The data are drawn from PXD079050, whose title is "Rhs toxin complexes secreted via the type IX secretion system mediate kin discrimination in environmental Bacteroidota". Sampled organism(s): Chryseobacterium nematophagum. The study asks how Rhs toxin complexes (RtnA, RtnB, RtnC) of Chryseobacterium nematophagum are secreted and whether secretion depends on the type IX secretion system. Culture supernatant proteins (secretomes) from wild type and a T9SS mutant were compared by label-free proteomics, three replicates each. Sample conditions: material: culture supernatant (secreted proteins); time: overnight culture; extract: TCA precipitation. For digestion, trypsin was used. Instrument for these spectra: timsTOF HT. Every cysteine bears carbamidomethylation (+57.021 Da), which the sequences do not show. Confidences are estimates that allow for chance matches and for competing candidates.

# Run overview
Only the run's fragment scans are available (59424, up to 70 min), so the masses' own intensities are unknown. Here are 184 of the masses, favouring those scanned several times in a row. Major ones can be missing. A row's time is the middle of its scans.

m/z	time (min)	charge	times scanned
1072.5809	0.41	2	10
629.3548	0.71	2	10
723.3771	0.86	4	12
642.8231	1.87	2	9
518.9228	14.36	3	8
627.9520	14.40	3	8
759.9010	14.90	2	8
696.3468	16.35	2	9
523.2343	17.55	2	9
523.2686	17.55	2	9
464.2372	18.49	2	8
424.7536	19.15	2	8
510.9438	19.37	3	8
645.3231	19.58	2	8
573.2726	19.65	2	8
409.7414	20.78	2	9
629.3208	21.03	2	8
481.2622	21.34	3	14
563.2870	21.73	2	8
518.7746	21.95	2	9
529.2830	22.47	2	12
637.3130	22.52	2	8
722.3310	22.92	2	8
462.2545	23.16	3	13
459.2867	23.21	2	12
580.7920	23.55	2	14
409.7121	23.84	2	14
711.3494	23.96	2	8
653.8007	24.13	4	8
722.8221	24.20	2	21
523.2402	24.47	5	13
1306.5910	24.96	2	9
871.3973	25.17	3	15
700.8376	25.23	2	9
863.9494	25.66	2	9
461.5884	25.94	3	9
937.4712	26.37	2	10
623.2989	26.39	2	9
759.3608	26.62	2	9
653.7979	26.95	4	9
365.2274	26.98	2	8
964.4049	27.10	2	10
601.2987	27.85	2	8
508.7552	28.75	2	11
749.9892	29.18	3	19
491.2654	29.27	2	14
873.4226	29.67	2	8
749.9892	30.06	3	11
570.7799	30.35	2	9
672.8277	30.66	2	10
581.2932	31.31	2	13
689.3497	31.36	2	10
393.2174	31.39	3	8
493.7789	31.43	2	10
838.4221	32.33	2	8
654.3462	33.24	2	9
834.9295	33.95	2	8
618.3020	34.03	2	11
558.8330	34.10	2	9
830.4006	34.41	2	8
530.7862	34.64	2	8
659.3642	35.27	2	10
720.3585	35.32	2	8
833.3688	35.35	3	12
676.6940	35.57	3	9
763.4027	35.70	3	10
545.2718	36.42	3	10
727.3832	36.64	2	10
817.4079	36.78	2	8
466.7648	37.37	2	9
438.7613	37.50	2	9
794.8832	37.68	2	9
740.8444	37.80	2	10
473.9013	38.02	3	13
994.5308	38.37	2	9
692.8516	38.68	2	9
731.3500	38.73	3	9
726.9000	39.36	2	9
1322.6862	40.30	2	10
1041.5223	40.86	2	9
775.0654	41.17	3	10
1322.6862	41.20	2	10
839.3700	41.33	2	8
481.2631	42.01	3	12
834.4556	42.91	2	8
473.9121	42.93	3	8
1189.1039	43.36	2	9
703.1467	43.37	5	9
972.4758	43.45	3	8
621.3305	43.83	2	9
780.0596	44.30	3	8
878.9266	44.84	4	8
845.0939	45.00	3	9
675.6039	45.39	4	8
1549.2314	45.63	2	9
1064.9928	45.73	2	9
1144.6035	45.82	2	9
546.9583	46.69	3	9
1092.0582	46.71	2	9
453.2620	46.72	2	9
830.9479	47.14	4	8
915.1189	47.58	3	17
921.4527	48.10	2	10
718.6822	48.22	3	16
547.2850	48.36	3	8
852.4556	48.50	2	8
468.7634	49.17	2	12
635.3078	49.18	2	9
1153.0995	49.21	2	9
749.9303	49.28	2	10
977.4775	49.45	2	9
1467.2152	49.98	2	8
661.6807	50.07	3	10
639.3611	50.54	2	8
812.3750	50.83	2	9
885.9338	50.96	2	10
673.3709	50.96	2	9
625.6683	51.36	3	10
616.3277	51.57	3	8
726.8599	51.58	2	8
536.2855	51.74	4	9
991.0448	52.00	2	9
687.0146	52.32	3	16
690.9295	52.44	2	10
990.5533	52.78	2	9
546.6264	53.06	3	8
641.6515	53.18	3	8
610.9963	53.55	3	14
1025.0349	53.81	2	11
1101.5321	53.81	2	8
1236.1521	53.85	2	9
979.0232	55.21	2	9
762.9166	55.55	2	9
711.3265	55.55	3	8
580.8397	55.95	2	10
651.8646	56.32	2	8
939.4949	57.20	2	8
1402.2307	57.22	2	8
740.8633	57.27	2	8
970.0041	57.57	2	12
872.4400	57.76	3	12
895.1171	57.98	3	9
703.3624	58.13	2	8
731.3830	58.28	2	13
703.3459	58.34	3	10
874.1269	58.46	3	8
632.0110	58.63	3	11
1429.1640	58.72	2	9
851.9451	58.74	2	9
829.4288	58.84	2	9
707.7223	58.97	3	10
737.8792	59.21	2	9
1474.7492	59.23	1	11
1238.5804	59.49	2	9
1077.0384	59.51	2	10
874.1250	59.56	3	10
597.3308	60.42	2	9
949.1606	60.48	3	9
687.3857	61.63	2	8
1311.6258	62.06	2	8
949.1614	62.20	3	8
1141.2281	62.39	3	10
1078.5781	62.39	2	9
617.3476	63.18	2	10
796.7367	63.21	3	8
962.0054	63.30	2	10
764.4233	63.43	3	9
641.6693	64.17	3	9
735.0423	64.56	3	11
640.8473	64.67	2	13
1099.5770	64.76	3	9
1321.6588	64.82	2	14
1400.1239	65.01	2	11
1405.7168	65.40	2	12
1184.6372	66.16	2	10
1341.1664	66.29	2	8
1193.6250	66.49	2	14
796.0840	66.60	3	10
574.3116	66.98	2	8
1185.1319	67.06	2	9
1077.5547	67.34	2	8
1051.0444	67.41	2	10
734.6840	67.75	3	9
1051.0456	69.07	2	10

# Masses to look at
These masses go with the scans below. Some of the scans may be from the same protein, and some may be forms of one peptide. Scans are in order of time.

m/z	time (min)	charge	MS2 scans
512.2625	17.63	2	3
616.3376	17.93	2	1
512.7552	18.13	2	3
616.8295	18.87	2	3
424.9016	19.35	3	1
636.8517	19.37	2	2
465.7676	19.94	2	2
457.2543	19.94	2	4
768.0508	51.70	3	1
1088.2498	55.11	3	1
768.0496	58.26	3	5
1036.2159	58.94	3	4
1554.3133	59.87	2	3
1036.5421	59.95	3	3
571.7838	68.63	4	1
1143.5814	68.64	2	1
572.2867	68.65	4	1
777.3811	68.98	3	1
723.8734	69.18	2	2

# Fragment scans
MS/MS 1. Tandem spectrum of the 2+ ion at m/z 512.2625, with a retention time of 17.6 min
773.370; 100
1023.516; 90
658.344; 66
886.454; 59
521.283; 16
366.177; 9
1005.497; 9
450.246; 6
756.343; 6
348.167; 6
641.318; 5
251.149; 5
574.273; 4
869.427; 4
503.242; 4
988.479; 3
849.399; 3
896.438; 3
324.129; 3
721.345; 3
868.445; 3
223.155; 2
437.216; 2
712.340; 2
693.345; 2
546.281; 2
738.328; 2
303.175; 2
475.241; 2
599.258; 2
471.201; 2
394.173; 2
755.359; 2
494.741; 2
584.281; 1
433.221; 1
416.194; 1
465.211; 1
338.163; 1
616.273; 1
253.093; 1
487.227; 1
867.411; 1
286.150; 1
Interpreted peaks:
- y2, 303.175
- y3, 450.246
- y4, 521.283
- y5, 658.344
- y6, 773.370
- y7, 886.454
- b2, 251.149
- b3, 366.177
- b4, 503.242
- b5, 574.273
- b6, 721.345
- b7, 849.399
- y2-NH3, 286.150
- y3-NH3, 433.221
- y5-NH3, 641.318
- y6-H2O, 755.359
- y6-NH3, 756.343
- y7-H2O, 868.445
- y7-NH3, 869.427
- b3-H2O, 348.167
- b7-H2O(2+), 416.194
- a2, 223.155
- a4, 475.241
- a5, 546.281
- a6, 693.345
- prec, 1023.516
- DH internal, 253.093
- DHA internal, 324.129
- LDHA internal, 437.216
- DHAF internal, 471.201
Hits: {"HLDHAFQR": "confident"}
Protein: Ribosome-recycling factor (frr, A0A3M7TGY0)

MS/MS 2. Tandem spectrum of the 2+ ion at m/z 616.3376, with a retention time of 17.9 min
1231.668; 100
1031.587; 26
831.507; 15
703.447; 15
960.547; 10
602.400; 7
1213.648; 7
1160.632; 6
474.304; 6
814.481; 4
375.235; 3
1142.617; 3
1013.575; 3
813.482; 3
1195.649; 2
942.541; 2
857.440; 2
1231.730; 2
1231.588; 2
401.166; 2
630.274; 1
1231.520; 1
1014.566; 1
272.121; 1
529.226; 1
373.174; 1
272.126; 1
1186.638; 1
Interpreted peaks:
- y3, 375.235
- y4, 474.304
- y5, 602.400
- y6, 703.447
- y7, 831.507
- y8, 960.547
- y9, 1031.587
- y10, 1160.632
- b3, 272.126
- b4, 401.166
- b5, 529.226
- b6, 630.274
- b8, 857.440
- y7-NH3, 814.481
- y8-H2O, 942.541
- y9-H2O, 1013.575
- y9-NH3, 1014.566
- y10-H2O, 1142.617
- a4, 373.174
- prec, 1231.668
Hits: {"AEAEQTKVTVR": "confident"}
Protein: Ribosome-recycling factor (frr, A0A3M7TGY0)

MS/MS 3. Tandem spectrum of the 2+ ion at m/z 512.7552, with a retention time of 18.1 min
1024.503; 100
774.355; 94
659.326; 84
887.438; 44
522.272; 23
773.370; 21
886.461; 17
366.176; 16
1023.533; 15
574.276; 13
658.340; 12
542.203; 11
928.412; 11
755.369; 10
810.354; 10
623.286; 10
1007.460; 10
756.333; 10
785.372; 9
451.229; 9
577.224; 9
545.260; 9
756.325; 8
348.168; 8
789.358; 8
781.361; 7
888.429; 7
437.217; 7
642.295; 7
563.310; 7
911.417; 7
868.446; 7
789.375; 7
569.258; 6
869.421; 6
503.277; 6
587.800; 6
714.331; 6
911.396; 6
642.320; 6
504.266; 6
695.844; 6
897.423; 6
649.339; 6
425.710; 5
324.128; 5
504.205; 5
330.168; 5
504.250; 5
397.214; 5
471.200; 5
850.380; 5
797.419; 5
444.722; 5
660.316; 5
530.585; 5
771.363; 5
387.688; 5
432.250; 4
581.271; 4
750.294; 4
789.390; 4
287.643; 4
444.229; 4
Compared with scan 1, this peptide measures about 0.99 Da heavier. Recurring here: scan 1's b3 and b5. Moved by the same mass: that scan's b7 to 850.380, y3 to 451.229, y4 to 522.272, y5 to 659.326, y6 to 774.355.
Interpreted peaks:
- y3, 451.229
- y4, 522.272
- y5, 659.326
- y5(2+), 330.168
- y6, 774.355
- y7, 887.438
- y7(2+), 444.229
- b3, 366.176
- b5, 574.276
- b5(2+), 287.643
- b7, 850.380
- y5-NH3, 642.295
- y6-H2O, 756.333
- y7-H2O, 869.421
- b3-H2O, 348.168
- prec, 1024.503
- DHA internal, 324.128
- LDHA internal, 437.217
- DHAF internal, 471.200
Hits: {"HLDHAFQ(deam)R": "confident"}
Protein: Ribosome-recycling factor (frr, A0A3M7TGY0)

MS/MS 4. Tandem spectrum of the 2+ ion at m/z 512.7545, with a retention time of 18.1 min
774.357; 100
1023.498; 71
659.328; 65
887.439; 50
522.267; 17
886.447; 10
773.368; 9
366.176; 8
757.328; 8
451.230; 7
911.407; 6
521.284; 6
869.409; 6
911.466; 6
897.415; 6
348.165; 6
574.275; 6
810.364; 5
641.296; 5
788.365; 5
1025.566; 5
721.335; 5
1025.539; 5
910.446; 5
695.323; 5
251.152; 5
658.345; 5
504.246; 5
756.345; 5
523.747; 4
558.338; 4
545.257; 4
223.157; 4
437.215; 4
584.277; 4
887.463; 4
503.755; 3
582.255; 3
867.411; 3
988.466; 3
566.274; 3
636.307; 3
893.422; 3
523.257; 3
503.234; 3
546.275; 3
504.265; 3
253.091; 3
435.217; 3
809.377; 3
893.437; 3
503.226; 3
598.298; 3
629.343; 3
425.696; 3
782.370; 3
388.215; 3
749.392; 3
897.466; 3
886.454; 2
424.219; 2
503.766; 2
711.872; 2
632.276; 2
Same precursor as scan 3 and at about the same time. Recurring here: that scan's b3, b5, y3, y4, y5, y6 and y7.
Interpreted peaks:
- y3, 451.230
- y4, 522.267
- y5, 659.328
- y6, 774.357
- y7, 887.439
- b2, 251.152
- b3, 366.176
- b4, 503.234
- b5, 574.275
- b6, 721.335
- b7(2+), 425.696
- y6-H2O, 756.345
- y6-NH3, 757.328
- y7-H2O(2+), 435.217
- b3-H2O, 348.165
- a2, 223.157
- a5, 546.275
- prec-H2O(2+), 503.755
- prec-NH3(2+), 504.246
- LDHA internal, 437.215
Hits: {"HLDHAFQ(deam)R": "probable"}
Protein: Ribosome-recycling factor (frr, A0A3M7TGY0)

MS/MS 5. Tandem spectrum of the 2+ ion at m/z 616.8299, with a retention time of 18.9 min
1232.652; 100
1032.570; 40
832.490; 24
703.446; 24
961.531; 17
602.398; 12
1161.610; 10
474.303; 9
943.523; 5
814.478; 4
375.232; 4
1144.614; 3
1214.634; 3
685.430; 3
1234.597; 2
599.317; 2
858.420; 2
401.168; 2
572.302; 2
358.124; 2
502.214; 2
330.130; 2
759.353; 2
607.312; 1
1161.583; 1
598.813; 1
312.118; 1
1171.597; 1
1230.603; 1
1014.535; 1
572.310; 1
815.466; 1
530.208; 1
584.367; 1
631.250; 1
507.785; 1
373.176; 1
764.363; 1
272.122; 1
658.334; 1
Compared with scan 2, this peptide measures about 0.98 Da heavier. The peaks in common include scan 2's b3, b4, y3, y4, y5 and y6. Moved by the same mass: that scan's b5 to 530.208, b6 to 631.250, b8 to 858.420, y7 to 832.490, y8 to 961.531.
Interpreted peaks:
- y3, 375.232
- y4, 474.303
- y5, 602.398
- y6, 703.446
- y7, 832.490
- y8, 961.531
- y9, 1032.570
- y10, 1161.610
- b3, 272.122
- b4, 401.168
- b5, 530.208
- b6, 631.250
- b7, 759.353
- b8, 858.420
- y6-H2O, 685.430
- y7-H2O, 814.478
- y7-NH3, 815.466
- y8-H2O, 943.523
- y9-H2O(2+), 507.785
- y10-H2O(2+), 572.302
- a5, 502.214
- prec, 1232.652
- EAE-H2O internal, 312.118
- EAE internal, 330.130
Hits: {"AEAEQ(deam)TKVTVR": "confident"}
Protein: Ribosome-recycling factor (frr, A0A3M7TGY0)

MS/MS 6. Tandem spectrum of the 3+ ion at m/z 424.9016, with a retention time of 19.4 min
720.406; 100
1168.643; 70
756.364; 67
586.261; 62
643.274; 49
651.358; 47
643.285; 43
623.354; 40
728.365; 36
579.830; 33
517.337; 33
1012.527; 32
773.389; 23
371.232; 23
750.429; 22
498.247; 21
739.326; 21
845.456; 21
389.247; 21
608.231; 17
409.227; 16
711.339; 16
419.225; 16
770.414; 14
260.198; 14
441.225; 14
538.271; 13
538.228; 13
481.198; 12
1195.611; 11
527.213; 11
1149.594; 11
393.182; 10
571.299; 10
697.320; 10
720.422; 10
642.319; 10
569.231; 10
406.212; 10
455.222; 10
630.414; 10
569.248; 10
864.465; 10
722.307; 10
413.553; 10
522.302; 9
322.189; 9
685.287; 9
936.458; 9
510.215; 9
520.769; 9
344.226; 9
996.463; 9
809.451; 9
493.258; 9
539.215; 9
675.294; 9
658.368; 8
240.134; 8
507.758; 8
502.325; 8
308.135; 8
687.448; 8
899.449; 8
Interpreted peaks:
- y2, 260.198
- y3, 389.247
- y4, 517.337
- y5, 630.414
- y6, 687.448
- y6(2+), 344.226
- y10(2+), 579.830
- b5, 586.261
- b6, 643.285
- b7, 756.364
- y3-H2O, 371.232
- b5-NH3, 569.231
- b9-H2O(2+), 498.247
- prec-NH3(3+), 419.225
Hits: {"NARQ(deam)DGLKELK": "probable", "N(deam)ARQDGLKELK": "unlikely"}
Protein: Ribosome-recycling factor (frr, A0A3M7TGY0)

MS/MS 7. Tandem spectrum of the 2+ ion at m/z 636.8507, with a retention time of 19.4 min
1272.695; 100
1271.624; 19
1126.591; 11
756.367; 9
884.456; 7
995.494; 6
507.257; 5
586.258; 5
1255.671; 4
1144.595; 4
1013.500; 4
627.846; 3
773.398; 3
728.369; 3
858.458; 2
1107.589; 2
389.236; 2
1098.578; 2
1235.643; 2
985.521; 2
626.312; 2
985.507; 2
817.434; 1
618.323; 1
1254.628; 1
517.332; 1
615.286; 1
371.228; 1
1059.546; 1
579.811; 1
Interpreted peaks:
- y3, 389.236
- y4, 517.332
- b5, 586.258
- b7, 756.367
- b8, 884.456
- b9, 1013.500
- b9(2+), 507.257
- b10, 1126.591
- y3-H2O, 371.228
- b9-H2O, 995.494
- a7, 728.369
- a9, 985.507
- prec-H2O(2+), 627.846
- prec, 1272.695
Hits: {"NARQ(deam)DGLKELK": "possible", "N(deam)ARQDGLKELK": "possible"}
Protein: Ribosome-recycling factor (frr, A0A3M7TGY0)

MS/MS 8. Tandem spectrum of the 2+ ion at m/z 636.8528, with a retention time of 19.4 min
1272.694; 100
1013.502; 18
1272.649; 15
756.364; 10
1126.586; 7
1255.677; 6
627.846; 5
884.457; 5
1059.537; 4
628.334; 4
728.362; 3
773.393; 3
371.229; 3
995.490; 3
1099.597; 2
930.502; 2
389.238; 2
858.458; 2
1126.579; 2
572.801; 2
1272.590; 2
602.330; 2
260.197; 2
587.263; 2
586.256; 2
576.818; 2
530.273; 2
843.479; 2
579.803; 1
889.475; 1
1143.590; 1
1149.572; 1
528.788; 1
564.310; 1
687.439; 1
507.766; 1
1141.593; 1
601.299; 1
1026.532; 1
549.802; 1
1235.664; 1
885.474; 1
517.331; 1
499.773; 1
The same neutral mass as scan 6, in a different charge state and at about the same time. A modification may sit on another residue here, which would move the fragments between the two sites. The peaks in common include that scan's b5, b7, y2, y3, y4 and y6.
Interpreted peaks:
- y2, 260.197
- y3, 389.238
- y4, 517.331
- y6, 687.439
- b5, 586.256
- b7, 756.364
- b8, 884.457
- b9, 1013.502
- b10, 1126.586
- y3-H2O, 371.229
- b9-H2O, 995.490
- prec-H2O(2+), 627.846
- prec-NH3(2+), 628.334
- prec, 1272.694
Hits: {"N(deam)ARQDGLKELK": "possible", "NARQ(deam)DGLKELK": "possible"}
Protein: Ribosome-recycling factor (frr, A0A3M7TGY0)

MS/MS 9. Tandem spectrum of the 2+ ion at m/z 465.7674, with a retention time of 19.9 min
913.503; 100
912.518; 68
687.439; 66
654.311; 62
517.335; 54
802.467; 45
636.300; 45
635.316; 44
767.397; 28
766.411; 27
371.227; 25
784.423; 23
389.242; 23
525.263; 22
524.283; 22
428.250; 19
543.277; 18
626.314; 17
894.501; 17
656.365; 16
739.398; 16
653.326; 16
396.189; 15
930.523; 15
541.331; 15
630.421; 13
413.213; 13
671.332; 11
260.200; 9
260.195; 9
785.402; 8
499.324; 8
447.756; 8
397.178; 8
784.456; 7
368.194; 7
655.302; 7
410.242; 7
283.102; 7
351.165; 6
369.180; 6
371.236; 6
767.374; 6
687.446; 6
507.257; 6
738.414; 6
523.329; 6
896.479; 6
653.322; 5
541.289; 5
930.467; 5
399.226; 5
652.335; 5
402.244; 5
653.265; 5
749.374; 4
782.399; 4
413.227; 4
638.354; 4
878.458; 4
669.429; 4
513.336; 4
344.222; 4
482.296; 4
Relative to scan 6, the neutral mass is about 342.16 Da lighter. The peaks in common include that scan's y2, y3, y4, y5, y6 and y6(2+).
Interpreted peaks:
- y2, 260.195
- y3, 389.242
- y4, 517.335
- y5, 630.421
- y6, 687.439
- y6(2+), 344.222
- y7, 802.467
- b6, 671.332
- b7, 784.423
- y3-H2O, 371.227
- y4-H2O, 499.324
- y6-H2O, 669.429
- y7-H2O, 784.456
- b3-H2O, 283.102
- b4-H2O, 396.189
- b4-NH3, 397.178
- b5-H2O, 524.283
- b5-NH3, 525.263
- b6-H2O, 653.326
- b6-NH3, 654.311
- b7-H2O, 766.411
- b7-NH3, 767.397
- prec, 930.523
- GLKE internal, 428.250
Hits: {"QDGLKELK": "confident"}
Protein: Ribosome-recycling factor (frr, A0A3M7TGY0)

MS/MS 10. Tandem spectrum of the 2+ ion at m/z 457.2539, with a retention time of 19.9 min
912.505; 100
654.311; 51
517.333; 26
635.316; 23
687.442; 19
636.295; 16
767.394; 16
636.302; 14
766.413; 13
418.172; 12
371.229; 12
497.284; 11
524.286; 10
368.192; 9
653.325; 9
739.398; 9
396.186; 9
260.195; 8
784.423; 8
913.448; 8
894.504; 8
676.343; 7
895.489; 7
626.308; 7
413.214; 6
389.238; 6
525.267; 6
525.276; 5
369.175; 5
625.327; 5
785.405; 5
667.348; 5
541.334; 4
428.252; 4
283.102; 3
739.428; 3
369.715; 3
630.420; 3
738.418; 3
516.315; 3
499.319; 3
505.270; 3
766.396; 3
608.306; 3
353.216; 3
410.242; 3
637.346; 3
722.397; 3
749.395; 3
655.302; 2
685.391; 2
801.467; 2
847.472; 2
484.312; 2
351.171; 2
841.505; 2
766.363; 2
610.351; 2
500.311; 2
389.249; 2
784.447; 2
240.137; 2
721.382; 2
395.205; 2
Against scan 9, this peptide measures about 17.03 Da lighter. Recurring here: scan 9's y2, y3, y4, y5 and y6. Moved by the same mass: scan 9's b6 to 654.311, b7 to 767.394.
Interpreted peaks:
- y2, 260.195
- y3, 389.238
- y4, 517.333
- y5, 630.420
- y6, 687.442
- b5, 525.267
- b6, 654.311
- b7, 767.394
- y3-H2O, 371.229
- y4-H2O, 499.319
- y4-NH3, 500.311
- y7-H2O, 784.447
- b6-H2O, 636.302
- b7-H2O, 749.395
- a7, 739.398
- GLKE internal, 428.252
- LKEL internal, 484.312
Hits: {"(pyro)-QDGLKELK": "confident"}
Protein: Ribosome-recycling factor (frr, A0A3M7TGY0)

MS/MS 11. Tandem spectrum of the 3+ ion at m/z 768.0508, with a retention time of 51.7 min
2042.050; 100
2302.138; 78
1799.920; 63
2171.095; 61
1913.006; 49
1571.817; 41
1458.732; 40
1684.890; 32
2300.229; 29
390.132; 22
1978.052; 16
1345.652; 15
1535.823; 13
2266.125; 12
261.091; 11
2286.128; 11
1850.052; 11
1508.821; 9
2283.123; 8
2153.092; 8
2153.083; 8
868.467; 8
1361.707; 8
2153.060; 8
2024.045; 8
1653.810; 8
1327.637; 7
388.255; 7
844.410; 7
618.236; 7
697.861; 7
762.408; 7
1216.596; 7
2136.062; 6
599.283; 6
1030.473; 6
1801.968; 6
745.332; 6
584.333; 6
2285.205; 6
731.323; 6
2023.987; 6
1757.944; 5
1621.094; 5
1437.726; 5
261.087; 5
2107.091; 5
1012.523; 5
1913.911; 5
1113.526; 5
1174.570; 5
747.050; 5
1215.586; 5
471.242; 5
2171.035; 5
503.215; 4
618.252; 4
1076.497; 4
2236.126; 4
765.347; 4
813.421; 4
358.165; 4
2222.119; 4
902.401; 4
Interpreted peaks:
- y4, 388.255
- y7, 765.347
- y8, 902.401
- y11, 1216.596
- y12, 1345.652
- y13, 1458.732
- y14, 1571.817
- y15, 1684.890
- y16, 1799.920
- y17, 1913.006
- y18, 2042.050
- y19, 2171.095
- b2, 261.091
- b3, 390.132
- b4, 503.215
- b5, 618.236
- b6, 731.323
- b7, 844.410
- y12-H2O, 1327.637
- y18-CH4SO, 1978.052
- y18-H2O, 2024.045
- y18-H2O(2+), 1012.523
- y19-CH4SO, 2107.091
- y19-H2O, 2153.083
- prec, 2302.138
- ELDL internal, 471.242
Hits: {"MEELDLILESVKHDM(ox)DAAVK": "confident"}
Protein: Ribosome-recycling factor (frr, A0A3M7TGY0)

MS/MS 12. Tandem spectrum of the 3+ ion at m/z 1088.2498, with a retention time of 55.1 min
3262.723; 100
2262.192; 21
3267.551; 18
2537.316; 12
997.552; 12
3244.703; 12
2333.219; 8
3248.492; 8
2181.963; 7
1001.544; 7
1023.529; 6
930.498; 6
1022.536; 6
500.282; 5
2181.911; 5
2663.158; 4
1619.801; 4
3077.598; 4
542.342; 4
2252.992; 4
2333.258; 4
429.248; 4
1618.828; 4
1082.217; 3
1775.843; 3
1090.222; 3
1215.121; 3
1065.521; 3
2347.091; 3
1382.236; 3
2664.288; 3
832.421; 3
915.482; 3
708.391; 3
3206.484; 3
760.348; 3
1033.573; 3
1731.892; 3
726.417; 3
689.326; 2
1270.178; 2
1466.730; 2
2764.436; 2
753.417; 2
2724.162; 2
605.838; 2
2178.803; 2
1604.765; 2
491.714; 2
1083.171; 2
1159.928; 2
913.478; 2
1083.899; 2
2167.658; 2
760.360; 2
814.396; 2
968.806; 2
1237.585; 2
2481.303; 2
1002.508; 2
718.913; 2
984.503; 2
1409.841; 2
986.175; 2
Interpreted peaks:
- y8, 997.552
- y10(2+), 605.838
- y12(2+), 718.913
- y20, 2262.192
- y21, 2333.219
- y23, 2537.316
- y25, 2764.436
- b7, 726.417
- b9, 930.498
- b10, 1001.544
- b9-NH3, 913.478
- b10-NH3, 984.503
- prec, 3262.723
Hits: {"AIINSNLGFAPSNNGENIILNVPPLTEERR": "possible"}
Protein: Ribosome-recycling factor (frr, A0A3M7TGY0), if the peptide is right

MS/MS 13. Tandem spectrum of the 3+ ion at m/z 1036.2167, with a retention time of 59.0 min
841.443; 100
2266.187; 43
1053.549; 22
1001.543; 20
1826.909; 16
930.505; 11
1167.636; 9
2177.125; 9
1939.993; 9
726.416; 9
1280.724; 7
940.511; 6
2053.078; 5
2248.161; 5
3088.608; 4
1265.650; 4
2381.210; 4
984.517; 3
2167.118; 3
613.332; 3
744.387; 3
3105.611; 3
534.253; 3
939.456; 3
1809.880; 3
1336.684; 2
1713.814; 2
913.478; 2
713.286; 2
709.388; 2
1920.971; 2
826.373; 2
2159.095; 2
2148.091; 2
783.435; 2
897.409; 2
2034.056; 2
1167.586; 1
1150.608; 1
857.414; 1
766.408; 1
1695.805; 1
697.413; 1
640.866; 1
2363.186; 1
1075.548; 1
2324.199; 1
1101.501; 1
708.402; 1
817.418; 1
Interpreted peaks:
- y4, 534.253
- y6, 744.387
- y7, 841.443
- y8, 940.511
- y10, 1167.636
- y11, 1280.724
- y11(2+), 640.866
- y12(2+), 697.413
- y19(2+), 1053.549
- y20, 2177.125
- y21, 2324.199
- y22, 2381.210
- b6, 613.332
- b7, 726.416
- b8, 783.435
- b9, 930.505
- b10, 1001.543
- b17, 1713.814
- b18, 1826.909
- b19, 1939.993
- b20, 2053.078
- b21, 2167.118
- b22, 2266.187
- y10-NH3, 1150.608
- y22-H2O, 2363.186
- b7-H2O, 708.402
- b7-NH3, 709.388
- b8-NH3, 766.408
- b9-NH3, 913.478
- b10-NH3, 984.517
- b17-H2O, 1695.805
- b18-NH3, 1809.880
- b22-H2O, 2248.161
Hits: {"AIINSNLGFAPSNNGENIILNVPPLTEER": "probable"}
Protein: Ribosome-recycling factor (frr, A0A3M7TGY0)

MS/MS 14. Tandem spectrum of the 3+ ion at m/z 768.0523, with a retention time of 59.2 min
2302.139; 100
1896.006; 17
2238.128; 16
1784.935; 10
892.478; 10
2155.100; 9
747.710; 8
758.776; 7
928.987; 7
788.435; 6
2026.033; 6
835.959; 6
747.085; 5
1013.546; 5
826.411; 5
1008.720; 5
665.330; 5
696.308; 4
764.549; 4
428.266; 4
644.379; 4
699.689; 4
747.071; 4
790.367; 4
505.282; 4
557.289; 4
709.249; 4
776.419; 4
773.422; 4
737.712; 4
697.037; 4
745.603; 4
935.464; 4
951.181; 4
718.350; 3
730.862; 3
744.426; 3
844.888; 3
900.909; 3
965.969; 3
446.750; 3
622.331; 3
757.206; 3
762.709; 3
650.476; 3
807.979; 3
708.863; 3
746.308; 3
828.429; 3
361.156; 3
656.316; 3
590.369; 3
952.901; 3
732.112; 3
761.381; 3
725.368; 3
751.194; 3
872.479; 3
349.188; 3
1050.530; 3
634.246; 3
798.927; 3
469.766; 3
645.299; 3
Interpreted peaks:
- y10(2+), 557.289
- y12(2+), 665.330
- y16(2+), 892.478
- y18, 2026.033
- y18(2+), 1013.546
- y19, 2155.100
- b5, 634.246
- b12(2+), 708.863
- y12-H2O(2+), 656.316
- b14-NH3(2+), 826.411
- prec, 2302.139
Hits: {"M(ox)EELDLILESVKHDMDAAVK": "probable"}
Protein: Ribosome-recycling factor (frr, A0A3M7TGY0)

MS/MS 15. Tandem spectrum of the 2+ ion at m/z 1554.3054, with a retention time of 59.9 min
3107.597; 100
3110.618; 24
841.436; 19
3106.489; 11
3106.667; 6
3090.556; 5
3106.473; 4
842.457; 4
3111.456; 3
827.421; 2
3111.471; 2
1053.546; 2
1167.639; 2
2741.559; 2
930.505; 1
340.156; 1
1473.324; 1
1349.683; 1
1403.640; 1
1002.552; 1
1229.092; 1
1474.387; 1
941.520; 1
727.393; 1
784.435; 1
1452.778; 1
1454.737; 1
Interpreted peaks:
- y7, 841.436
- y10, 1167.639
- y19(2+), 1053.546
- b7, 727.393
- b8, 784.435
- prec, 3107.597
Hits: {"AIIN(deam)SNLGFAPSNNGENIILNVPPLTEER": "unlikely", "AIINSN(deam)LGFAPSNNGENIILNVPPLTEER": "unlikely", "AIINSNLGFAPSNNGENIILNVPPLTEER at M+1": "unlikely", "AIINSNLGFAPSNN(deam)GENIILNVPPLTEER": "unlikely"}
Protein: Ribosome-recycling factor (frr, A0A3M7TGY0), if the peptide is right

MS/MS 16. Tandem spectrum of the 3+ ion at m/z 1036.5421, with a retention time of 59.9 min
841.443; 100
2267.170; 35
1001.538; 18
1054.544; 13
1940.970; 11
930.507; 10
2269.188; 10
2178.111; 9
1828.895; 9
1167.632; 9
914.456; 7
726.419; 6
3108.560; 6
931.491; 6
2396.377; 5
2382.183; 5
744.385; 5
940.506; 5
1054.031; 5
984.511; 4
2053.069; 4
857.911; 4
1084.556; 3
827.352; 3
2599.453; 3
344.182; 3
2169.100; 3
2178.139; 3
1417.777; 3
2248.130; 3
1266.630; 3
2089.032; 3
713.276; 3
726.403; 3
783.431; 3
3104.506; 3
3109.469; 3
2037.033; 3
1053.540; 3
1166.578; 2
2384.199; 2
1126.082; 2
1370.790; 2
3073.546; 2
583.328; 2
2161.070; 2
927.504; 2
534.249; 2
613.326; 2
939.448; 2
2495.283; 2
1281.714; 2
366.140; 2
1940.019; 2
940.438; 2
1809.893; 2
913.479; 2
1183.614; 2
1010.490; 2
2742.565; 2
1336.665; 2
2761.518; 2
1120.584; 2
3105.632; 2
Against scan 13, the neutral mass is about 0.98 Da heavier. The peaks in common include scan 13's b8, b9, b10, y4, y6, y7, y8 and y10. Shifted by that mass, divided by the ion's charge: that scan's b19 to 1940.970, b22 to 2267.170, y19(2+) to 1054.031, y20 to 2178.111, y22 to 2382.183.
Interpreted peaks:
- y4, 534.249
- y6, 744.385
- y7, 841.443
- y8, 940.506
- y9, 1054.544
- y10, 1167.632
- y19(2+), 1054.031
- y20, 2178.111
- y22, 2382.183
- y23, 2495.283
- b6, 613.326
- b7, 726.419
- b8, 783.431
- b9, 930.507
- b10, 1001.538
- b19, 1940.970
- b22, 2267.170
- y19-H2O, 2089.032
- y20-NH3, 2161.070
- b9-NH3, 913.479
- b10-NH3, 984.511
- b18-H2O, 1809.893
- b20-NH3, 2037.033
- LTE internal, 344.182
Hits: {"AIINSNLGFAPSNN(deam)GENIILNVPPLTEER": "likely", "AIINSNLGFAPSN(deam)NGENIILNVPPLTEER": "unlikely", "AIINSNLGFAPSNNGEN(deam)IILNVPPLTEER": "unlikely"}
Protein: Ribosome-recycling factor (frr, A0A3M7TGY0)

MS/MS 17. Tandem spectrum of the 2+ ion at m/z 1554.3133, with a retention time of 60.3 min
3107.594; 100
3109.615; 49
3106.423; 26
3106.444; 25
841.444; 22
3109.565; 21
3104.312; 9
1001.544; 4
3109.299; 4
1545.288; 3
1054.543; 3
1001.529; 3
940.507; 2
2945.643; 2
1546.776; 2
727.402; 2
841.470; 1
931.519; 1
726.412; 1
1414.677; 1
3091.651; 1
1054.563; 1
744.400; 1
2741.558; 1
Relative to scan 13, this peptide measures about 0.98 Da heavier. The peaks in common include scan 13's b7, b10, y6, y7 and y8.
Interpreted peaks:
- y6, 744.400
- y7, 841.444
- y8, 940.507
- y9, 1054.543
- b7, 726.412
- b10, 1001.544
- b14, 1414.677
- prec-H2O(2+), 1545.288
- prec, 3107.594
Hits: {"AIINSNLGFAPSNN(deam)GENIILNVPPLTEER": "likely", "AIINSNLGFAPSN(deam)NGENIILNVPPLTEER": "unlikely"}
Protein: Ribosome-recycling factor (frr, A0A3M7TGY0), if the peptide is right

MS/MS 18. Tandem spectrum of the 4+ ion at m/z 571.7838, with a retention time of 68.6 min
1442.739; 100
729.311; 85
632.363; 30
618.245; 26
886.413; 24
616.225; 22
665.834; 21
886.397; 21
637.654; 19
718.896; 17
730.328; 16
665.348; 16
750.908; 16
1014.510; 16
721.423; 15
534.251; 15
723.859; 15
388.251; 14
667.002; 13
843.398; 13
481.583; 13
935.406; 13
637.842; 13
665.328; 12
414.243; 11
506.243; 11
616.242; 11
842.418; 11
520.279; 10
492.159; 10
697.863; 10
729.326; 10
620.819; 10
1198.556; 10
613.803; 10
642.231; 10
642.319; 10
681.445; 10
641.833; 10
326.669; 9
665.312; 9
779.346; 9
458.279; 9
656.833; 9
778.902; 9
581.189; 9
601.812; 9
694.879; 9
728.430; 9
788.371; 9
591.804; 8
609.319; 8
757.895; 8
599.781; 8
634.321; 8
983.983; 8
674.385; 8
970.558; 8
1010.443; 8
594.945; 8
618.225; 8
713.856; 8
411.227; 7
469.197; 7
Interpreted peaks:
- y4, 388.251
- y6, 634.321
- y8, 886.413
- y9, 1014.510
- y12(2+), 665.328
- y13, 1442.739
- y13(3+), 481.583
- b5, 616.225
- b6, 729.311
- y11-H2O(2+), 591.804
- b6-CH4SO, 665.312
- EELD(-h2o) internal, 469.197
Hits: {"M(ox)EELD(-h2o)LILESVKHDMDAAVK": "unlikely", "M(ox)E(-h2o)ELDLILESVKHDMDAAVK": "unlikely", "M(ox)EE(-h2o)LDLILESVKHDMDAAVK": "unlikely"}
Protein: Ribosome-recycling factor (frr, A0A3M7TGY0), if the peptide is right

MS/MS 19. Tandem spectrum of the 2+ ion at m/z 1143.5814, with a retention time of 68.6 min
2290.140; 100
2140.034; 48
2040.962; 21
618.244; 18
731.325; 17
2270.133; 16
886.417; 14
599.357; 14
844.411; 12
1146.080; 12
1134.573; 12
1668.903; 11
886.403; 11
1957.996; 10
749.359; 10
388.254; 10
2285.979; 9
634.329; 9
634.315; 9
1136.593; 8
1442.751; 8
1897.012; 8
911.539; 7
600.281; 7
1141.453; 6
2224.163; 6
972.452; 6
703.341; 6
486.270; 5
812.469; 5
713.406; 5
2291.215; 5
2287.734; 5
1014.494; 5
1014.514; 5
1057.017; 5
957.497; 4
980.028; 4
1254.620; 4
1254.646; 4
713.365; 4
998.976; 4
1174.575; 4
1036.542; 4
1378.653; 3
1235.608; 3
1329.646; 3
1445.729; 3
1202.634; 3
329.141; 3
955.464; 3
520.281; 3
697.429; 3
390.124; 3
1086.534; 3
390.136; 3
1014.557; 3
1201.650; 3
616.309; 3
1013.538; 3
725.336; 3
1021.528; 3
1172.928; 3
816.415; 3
Compared with scan 11, this peptide measures about 15.98 Da lighter. Recurring here: scan 11's b3, b5, b6, b7 and y4. Shifted by that mass: that scan's y7 to 749.359, y8 to 886.403, y12 to 1329.646, y13 to 1442.751, y15 to 1668.903.
Interpreted peaks:
- y4, 388.254
- y6, 634.329
- y7, 749.359
- y8, 886.403
- y9, 1014.494
- y12, 1329.646
- y13, 1442.751
- y15, 1668.903
- y17, 1897.012
- y18(2+), 1013.538
- b3, 390.136
- b5, 618.244
- b6, 731.325
- b7, 844.411
- b8, 957.497
- b9, 1086.534
- b18, 2040.962
- b19, 2140.034
- y6-H2O, 616.309
- y13-NH3(2+), 713.365
- b11-H2O, 1254.620
- a7, 816.415
- prec-H2O(2+), 1134.573
Hits: {"MEELDLILESVKHDMDAAVK": "confident"}
Protein: Ribosome-recycling factor (frr, A0A3M7TGY0)

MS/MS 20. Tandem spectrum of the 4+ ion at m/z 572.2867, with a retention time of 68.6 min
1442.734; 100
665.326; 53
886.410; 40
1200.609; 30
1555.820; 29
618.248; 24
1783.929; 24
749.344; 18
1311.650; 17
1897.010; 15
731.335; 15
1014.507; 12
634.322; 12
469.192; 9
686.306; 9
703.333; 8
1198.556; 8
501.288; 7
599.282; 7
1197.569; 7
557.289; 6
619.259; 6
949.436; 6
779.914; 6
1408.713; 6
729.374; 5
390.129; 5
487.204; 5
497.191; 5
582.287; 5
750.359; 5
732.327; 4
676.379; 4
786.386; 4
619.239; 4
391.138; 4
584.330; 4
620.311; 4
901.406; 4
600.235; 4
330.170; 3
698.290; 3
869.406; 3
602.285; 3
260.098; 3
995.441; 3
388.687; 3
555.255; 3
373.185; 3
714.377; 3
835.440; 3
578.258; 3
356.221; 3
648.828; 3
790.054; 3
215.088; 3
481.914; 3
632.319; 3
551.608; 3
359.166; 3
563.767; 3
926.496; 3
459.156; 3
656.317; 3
Same neutral mass as scan 19, at another charge and at about the same time. Shared peaks include scan 19's b5, b6, y6, y7, y8, y9, y13 and y17.
Interpreted peaks:
- y6, 634.322
- y7, 749.344
- y8, 886.410
- y9, 1014.507
- y10(2+), 557.289
- y11, 1200.609
- y12(2+), 665.326
- y13, 1442.734
- y14, 1555.820
- y16, 1783.929
- y17, 1897.010
- b3, 390.129
- b5, 618.248
- b6, 731.335
- b14(3+), 551.608
- y7-NH3, 732.327
- y12-H2O, 1311.650
- y12-H2O(2+), 656.317
- b5-H2O, 600.235
- a6, 703.333
- ILE internal, 356.221
- EELD internal, 487.204
Hits: {"MEELDLILESVKHDMDAAVK": "confident"}
Protein: Ribosome-recycling factor (frr, A0A3M7TGY0)

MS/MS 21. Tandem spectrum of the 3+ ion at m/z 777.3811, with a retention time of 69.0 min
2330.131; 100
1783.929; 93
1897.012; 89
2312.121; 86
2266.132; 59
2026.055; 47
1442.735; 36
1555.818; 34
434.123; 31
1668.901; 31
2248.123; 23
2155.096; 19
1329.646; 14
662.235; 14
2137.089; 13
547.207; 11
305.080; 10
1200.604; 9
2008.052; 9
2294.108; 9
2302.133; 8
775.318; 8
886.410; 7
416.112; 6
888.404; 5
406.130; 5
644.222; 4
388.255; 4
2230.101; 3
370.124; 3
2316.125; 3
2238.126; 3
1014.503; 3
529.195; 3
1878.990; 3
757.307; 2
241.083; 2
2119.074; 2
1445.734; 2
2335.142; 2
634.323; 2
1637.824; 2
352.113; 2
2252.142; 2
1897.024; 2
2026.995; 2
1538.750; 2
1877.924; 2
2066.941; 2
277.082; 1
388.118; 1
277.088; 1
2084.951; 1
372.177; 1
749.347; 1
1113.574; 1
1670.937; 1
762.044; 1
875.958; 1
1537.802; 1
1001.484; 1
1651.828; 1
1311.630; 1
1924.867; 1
Compared with scan 14, the neutral mass is about 27.99 Da heavier. The peaks in common include scan 14's y18 and y19. Moved by the same mass: that scan's b5 to 662.235.
Interpreted peaks:
- y4, 388.255
- y6, 634.323
- y7, 749.347
- y8, 886.410
- y9, 1014.503
- y10, 1113.574
- y11, 1200.604
- y12, 1329.646
- y13, 1442.735
- y14, 1555.818
- y15, 1668.901
- y16, 1783.929
- y17, 1897.012
- y18, 2026.055
- y19, 2155.096
- b2, 305.080
- b3, 434.123
- b4, 547.207
- b5, 662.235
- b6, 775.318
- b7, 888.404
- b8, 1001.484
- b18, 2084.951
- y12-H2O, 1311.630
- y14-H2O, 1537.802
- y17-H2O, 1878.990
- y18-H2O, 2008.052
- y19-H2O, 2137.089
- b2-CH4SO, 241.083
- b3-CH4SO, 370.124
- b3-H2O, 416.112
- b4-H2O, 529.195
- b5-H2O, 644.222
- b6-H2O, 757.307
- b16-H2O, 1924.867
- b18-H2O, 2066.941
- a2, 277.088
- a3, 406.130
- prec, 2330.131
- EEL internal, 372.177
Hits: {"(fo)-M(ox)EELDLILESVKHDMDAAVK": "likely"}
Protein: Ribosome-recycling factor (frr, A0A3M7TGY0), if the peptide is right

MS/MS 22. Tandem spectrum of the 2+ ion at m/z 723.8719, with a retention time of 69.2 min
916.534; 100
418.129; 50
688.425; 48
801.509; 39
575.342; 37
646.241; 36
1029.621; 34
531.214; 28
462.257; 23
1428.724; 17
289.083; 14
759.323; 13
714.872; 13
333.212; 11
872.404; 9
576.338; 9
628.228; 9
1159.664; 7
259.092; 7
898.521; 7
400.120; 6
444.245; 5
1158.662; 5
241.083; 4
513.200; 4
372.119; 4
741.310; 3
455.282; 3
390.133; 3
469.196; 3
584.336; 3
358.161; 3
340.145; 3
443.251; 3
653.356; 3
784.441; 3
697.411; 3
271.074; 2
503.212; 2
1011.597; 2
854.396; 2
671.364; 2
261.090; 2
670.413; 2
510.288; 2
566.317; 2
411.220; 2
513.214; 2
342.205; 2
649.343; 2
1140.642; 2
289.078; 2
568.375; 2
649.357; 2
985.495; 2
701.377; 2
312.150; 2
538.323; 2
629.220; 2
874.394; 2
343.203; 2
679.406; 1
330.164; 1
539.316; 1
Interpreted peaks:
- y3, 333.212
- y4, 462.257
- y5, 575.342
- y6, 688.425
- y7, 801.509
- y8, 916.534
- y9, 1029.621
- y10, 1158.662
- b2, 289.083
- b3, 418.129
- b4, 531.214
- b5, 646.241
- b6, 759.323
- b7, 872.404
- b8, 985.495
- y4-H2O, 444.245
- y6-H2O, 670.413
- y8-H2O, 898.521
- y10-H2O, 1140.642
- b2-H2O, 271.074
- b3-H2O, 400.120
- b4-H2O, 513.200
- b5-H2O, 628.228
- b6-H2O, 741.310
- b7-H2O, 854.396
- a2, 261.090
- a3, 390.133
- prec-H2O(2+), 714.872
- EE-H2O internal, 241.083
- EE internal, 259.092
- LES internal, 330.164
- LDL internal, 342.205
- ELD internal, 358.161
- ILES internal, 443.251
- y10 M+1, 1159.664
Hits: {"(fo)-MEELDLILESVK": "likely"}
Protein: Ribosome-recycling factor (frr, A0A3M7TGY0), if the peptide is right

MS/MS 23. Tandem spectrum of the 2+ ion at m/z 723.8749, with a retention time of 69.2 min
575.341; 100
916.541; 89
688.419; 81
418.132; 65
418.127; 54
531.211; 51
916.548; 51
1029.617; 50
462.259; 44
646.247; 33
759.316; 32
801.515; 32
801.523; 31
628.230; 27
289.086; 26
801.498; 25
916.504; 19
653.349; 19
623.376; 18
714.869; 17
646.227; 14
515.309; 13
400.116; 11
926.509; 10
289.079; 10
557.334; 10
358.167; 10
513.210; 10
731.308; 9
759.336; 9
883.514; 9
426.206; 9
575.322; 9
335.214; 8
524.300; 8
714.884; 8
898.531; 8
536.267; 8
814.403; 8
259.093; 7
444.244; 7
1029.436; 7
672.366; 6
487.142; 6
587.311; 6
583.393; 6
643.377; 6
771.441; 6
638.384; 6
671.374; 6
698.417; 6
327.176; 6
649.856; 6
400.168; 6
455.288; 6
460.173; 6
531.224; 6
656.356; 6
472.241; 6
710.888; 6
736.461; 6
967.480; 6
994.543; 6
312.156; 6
Interpreted peaks:
- y4, 462.259
- y5, 575.341
- y6, 688.419
- y7, 801.515
- y8, 916.541
- y9, 1029.617
- y9(2+), 515.309
- b2, 289.086
- b3, 418.127
- b4, 531.211
- b5, 646.247
- b6, 759.316
- y4-H2O, 444.244
- y5-H2O, 557.334
- y8-H2O, 898.531
- b3-H2O, 400.116
- b4-H2O, 513.210
- b5-H2O, 628.230
- b8-H2O, 967.480
- prec-H2O(2+), 714.869
- EE internal, 259.093
- LDLI internal, 455.288
Hits: {"(fo)-MEELDLILESVK": "probable"}
Protein: Ribosome-recycling factor (frr, A0A3M7TGY0)

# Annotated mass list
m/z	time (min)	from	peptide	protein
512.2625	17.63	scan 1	HLDHAFQR	frr
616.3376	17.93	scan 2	AEAEQTKVTVR	frr
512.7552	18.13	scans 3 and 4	HLDHAFQ(deam)R	frr
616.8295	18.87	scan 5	AEAEQ(deam)TKVTVR	frr
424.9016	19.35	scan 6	NARQ(deam)DGLKELK (site uncertain)	frr
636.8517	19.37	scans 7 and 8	N(deam)ARQDGLKELK (site uncertain)	frr
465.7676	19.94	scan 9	QDGLKELK	frr
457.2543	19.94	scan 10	(pyro)-QDGLKELK	frr
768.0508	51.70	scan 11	MEELDLILESVKHDM(ox)DAAVK	frr
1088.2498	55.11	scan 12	AIINSNLGFAPSNNGENIILNVPPLTEERR (uncertain)	frr, if the peptide is right
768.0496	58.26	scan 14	M(ox)EELDLILESVKHDMDAAVK	frr
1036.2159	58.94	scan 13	AIINSNLGFAPSNNGENIILNVPPLTEER	frr
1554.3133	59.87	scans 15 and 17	AIINSNLGFAPSNN(deam)GENIILNVPPLTEER (uncertain)	frr, if the peptide is right
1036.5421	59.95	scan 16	AIINSNLGFAPSNN(deam)GENIILNVPPLTEER (site uncertain)	frr
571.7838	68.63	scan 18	M(ox)EELD(-h2o)LILESVKHDMDAAVK (only a guess)	frr, if the peptide is right
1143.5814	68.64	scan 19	MEELDLILESVKHDMDAAVK	frr
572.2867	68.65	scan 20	MEELDLILESVKHDMDAAVK	frr
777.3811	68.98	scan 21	(fo)-M(ox)EELDLILESVKHDMDAAVK (uncertain)	frr, if the peptide is right
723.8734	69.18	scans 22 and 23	(fo)-MEELDLILESVK	frr

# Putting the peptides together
- Scans 1, 2, 3, 4, 5, 6, 7, 8, 9, 10, 11, 13, 14, 16, 19, 20 and 23: 7 peptides of Ribosome-recycling factor (frr, A0A3M7TGY0). These scans cover residues 1-28, 83-111 and 121-142 of its 184 residues. Scans 12, 15, 17, 18, 21 and 22 may belong here too.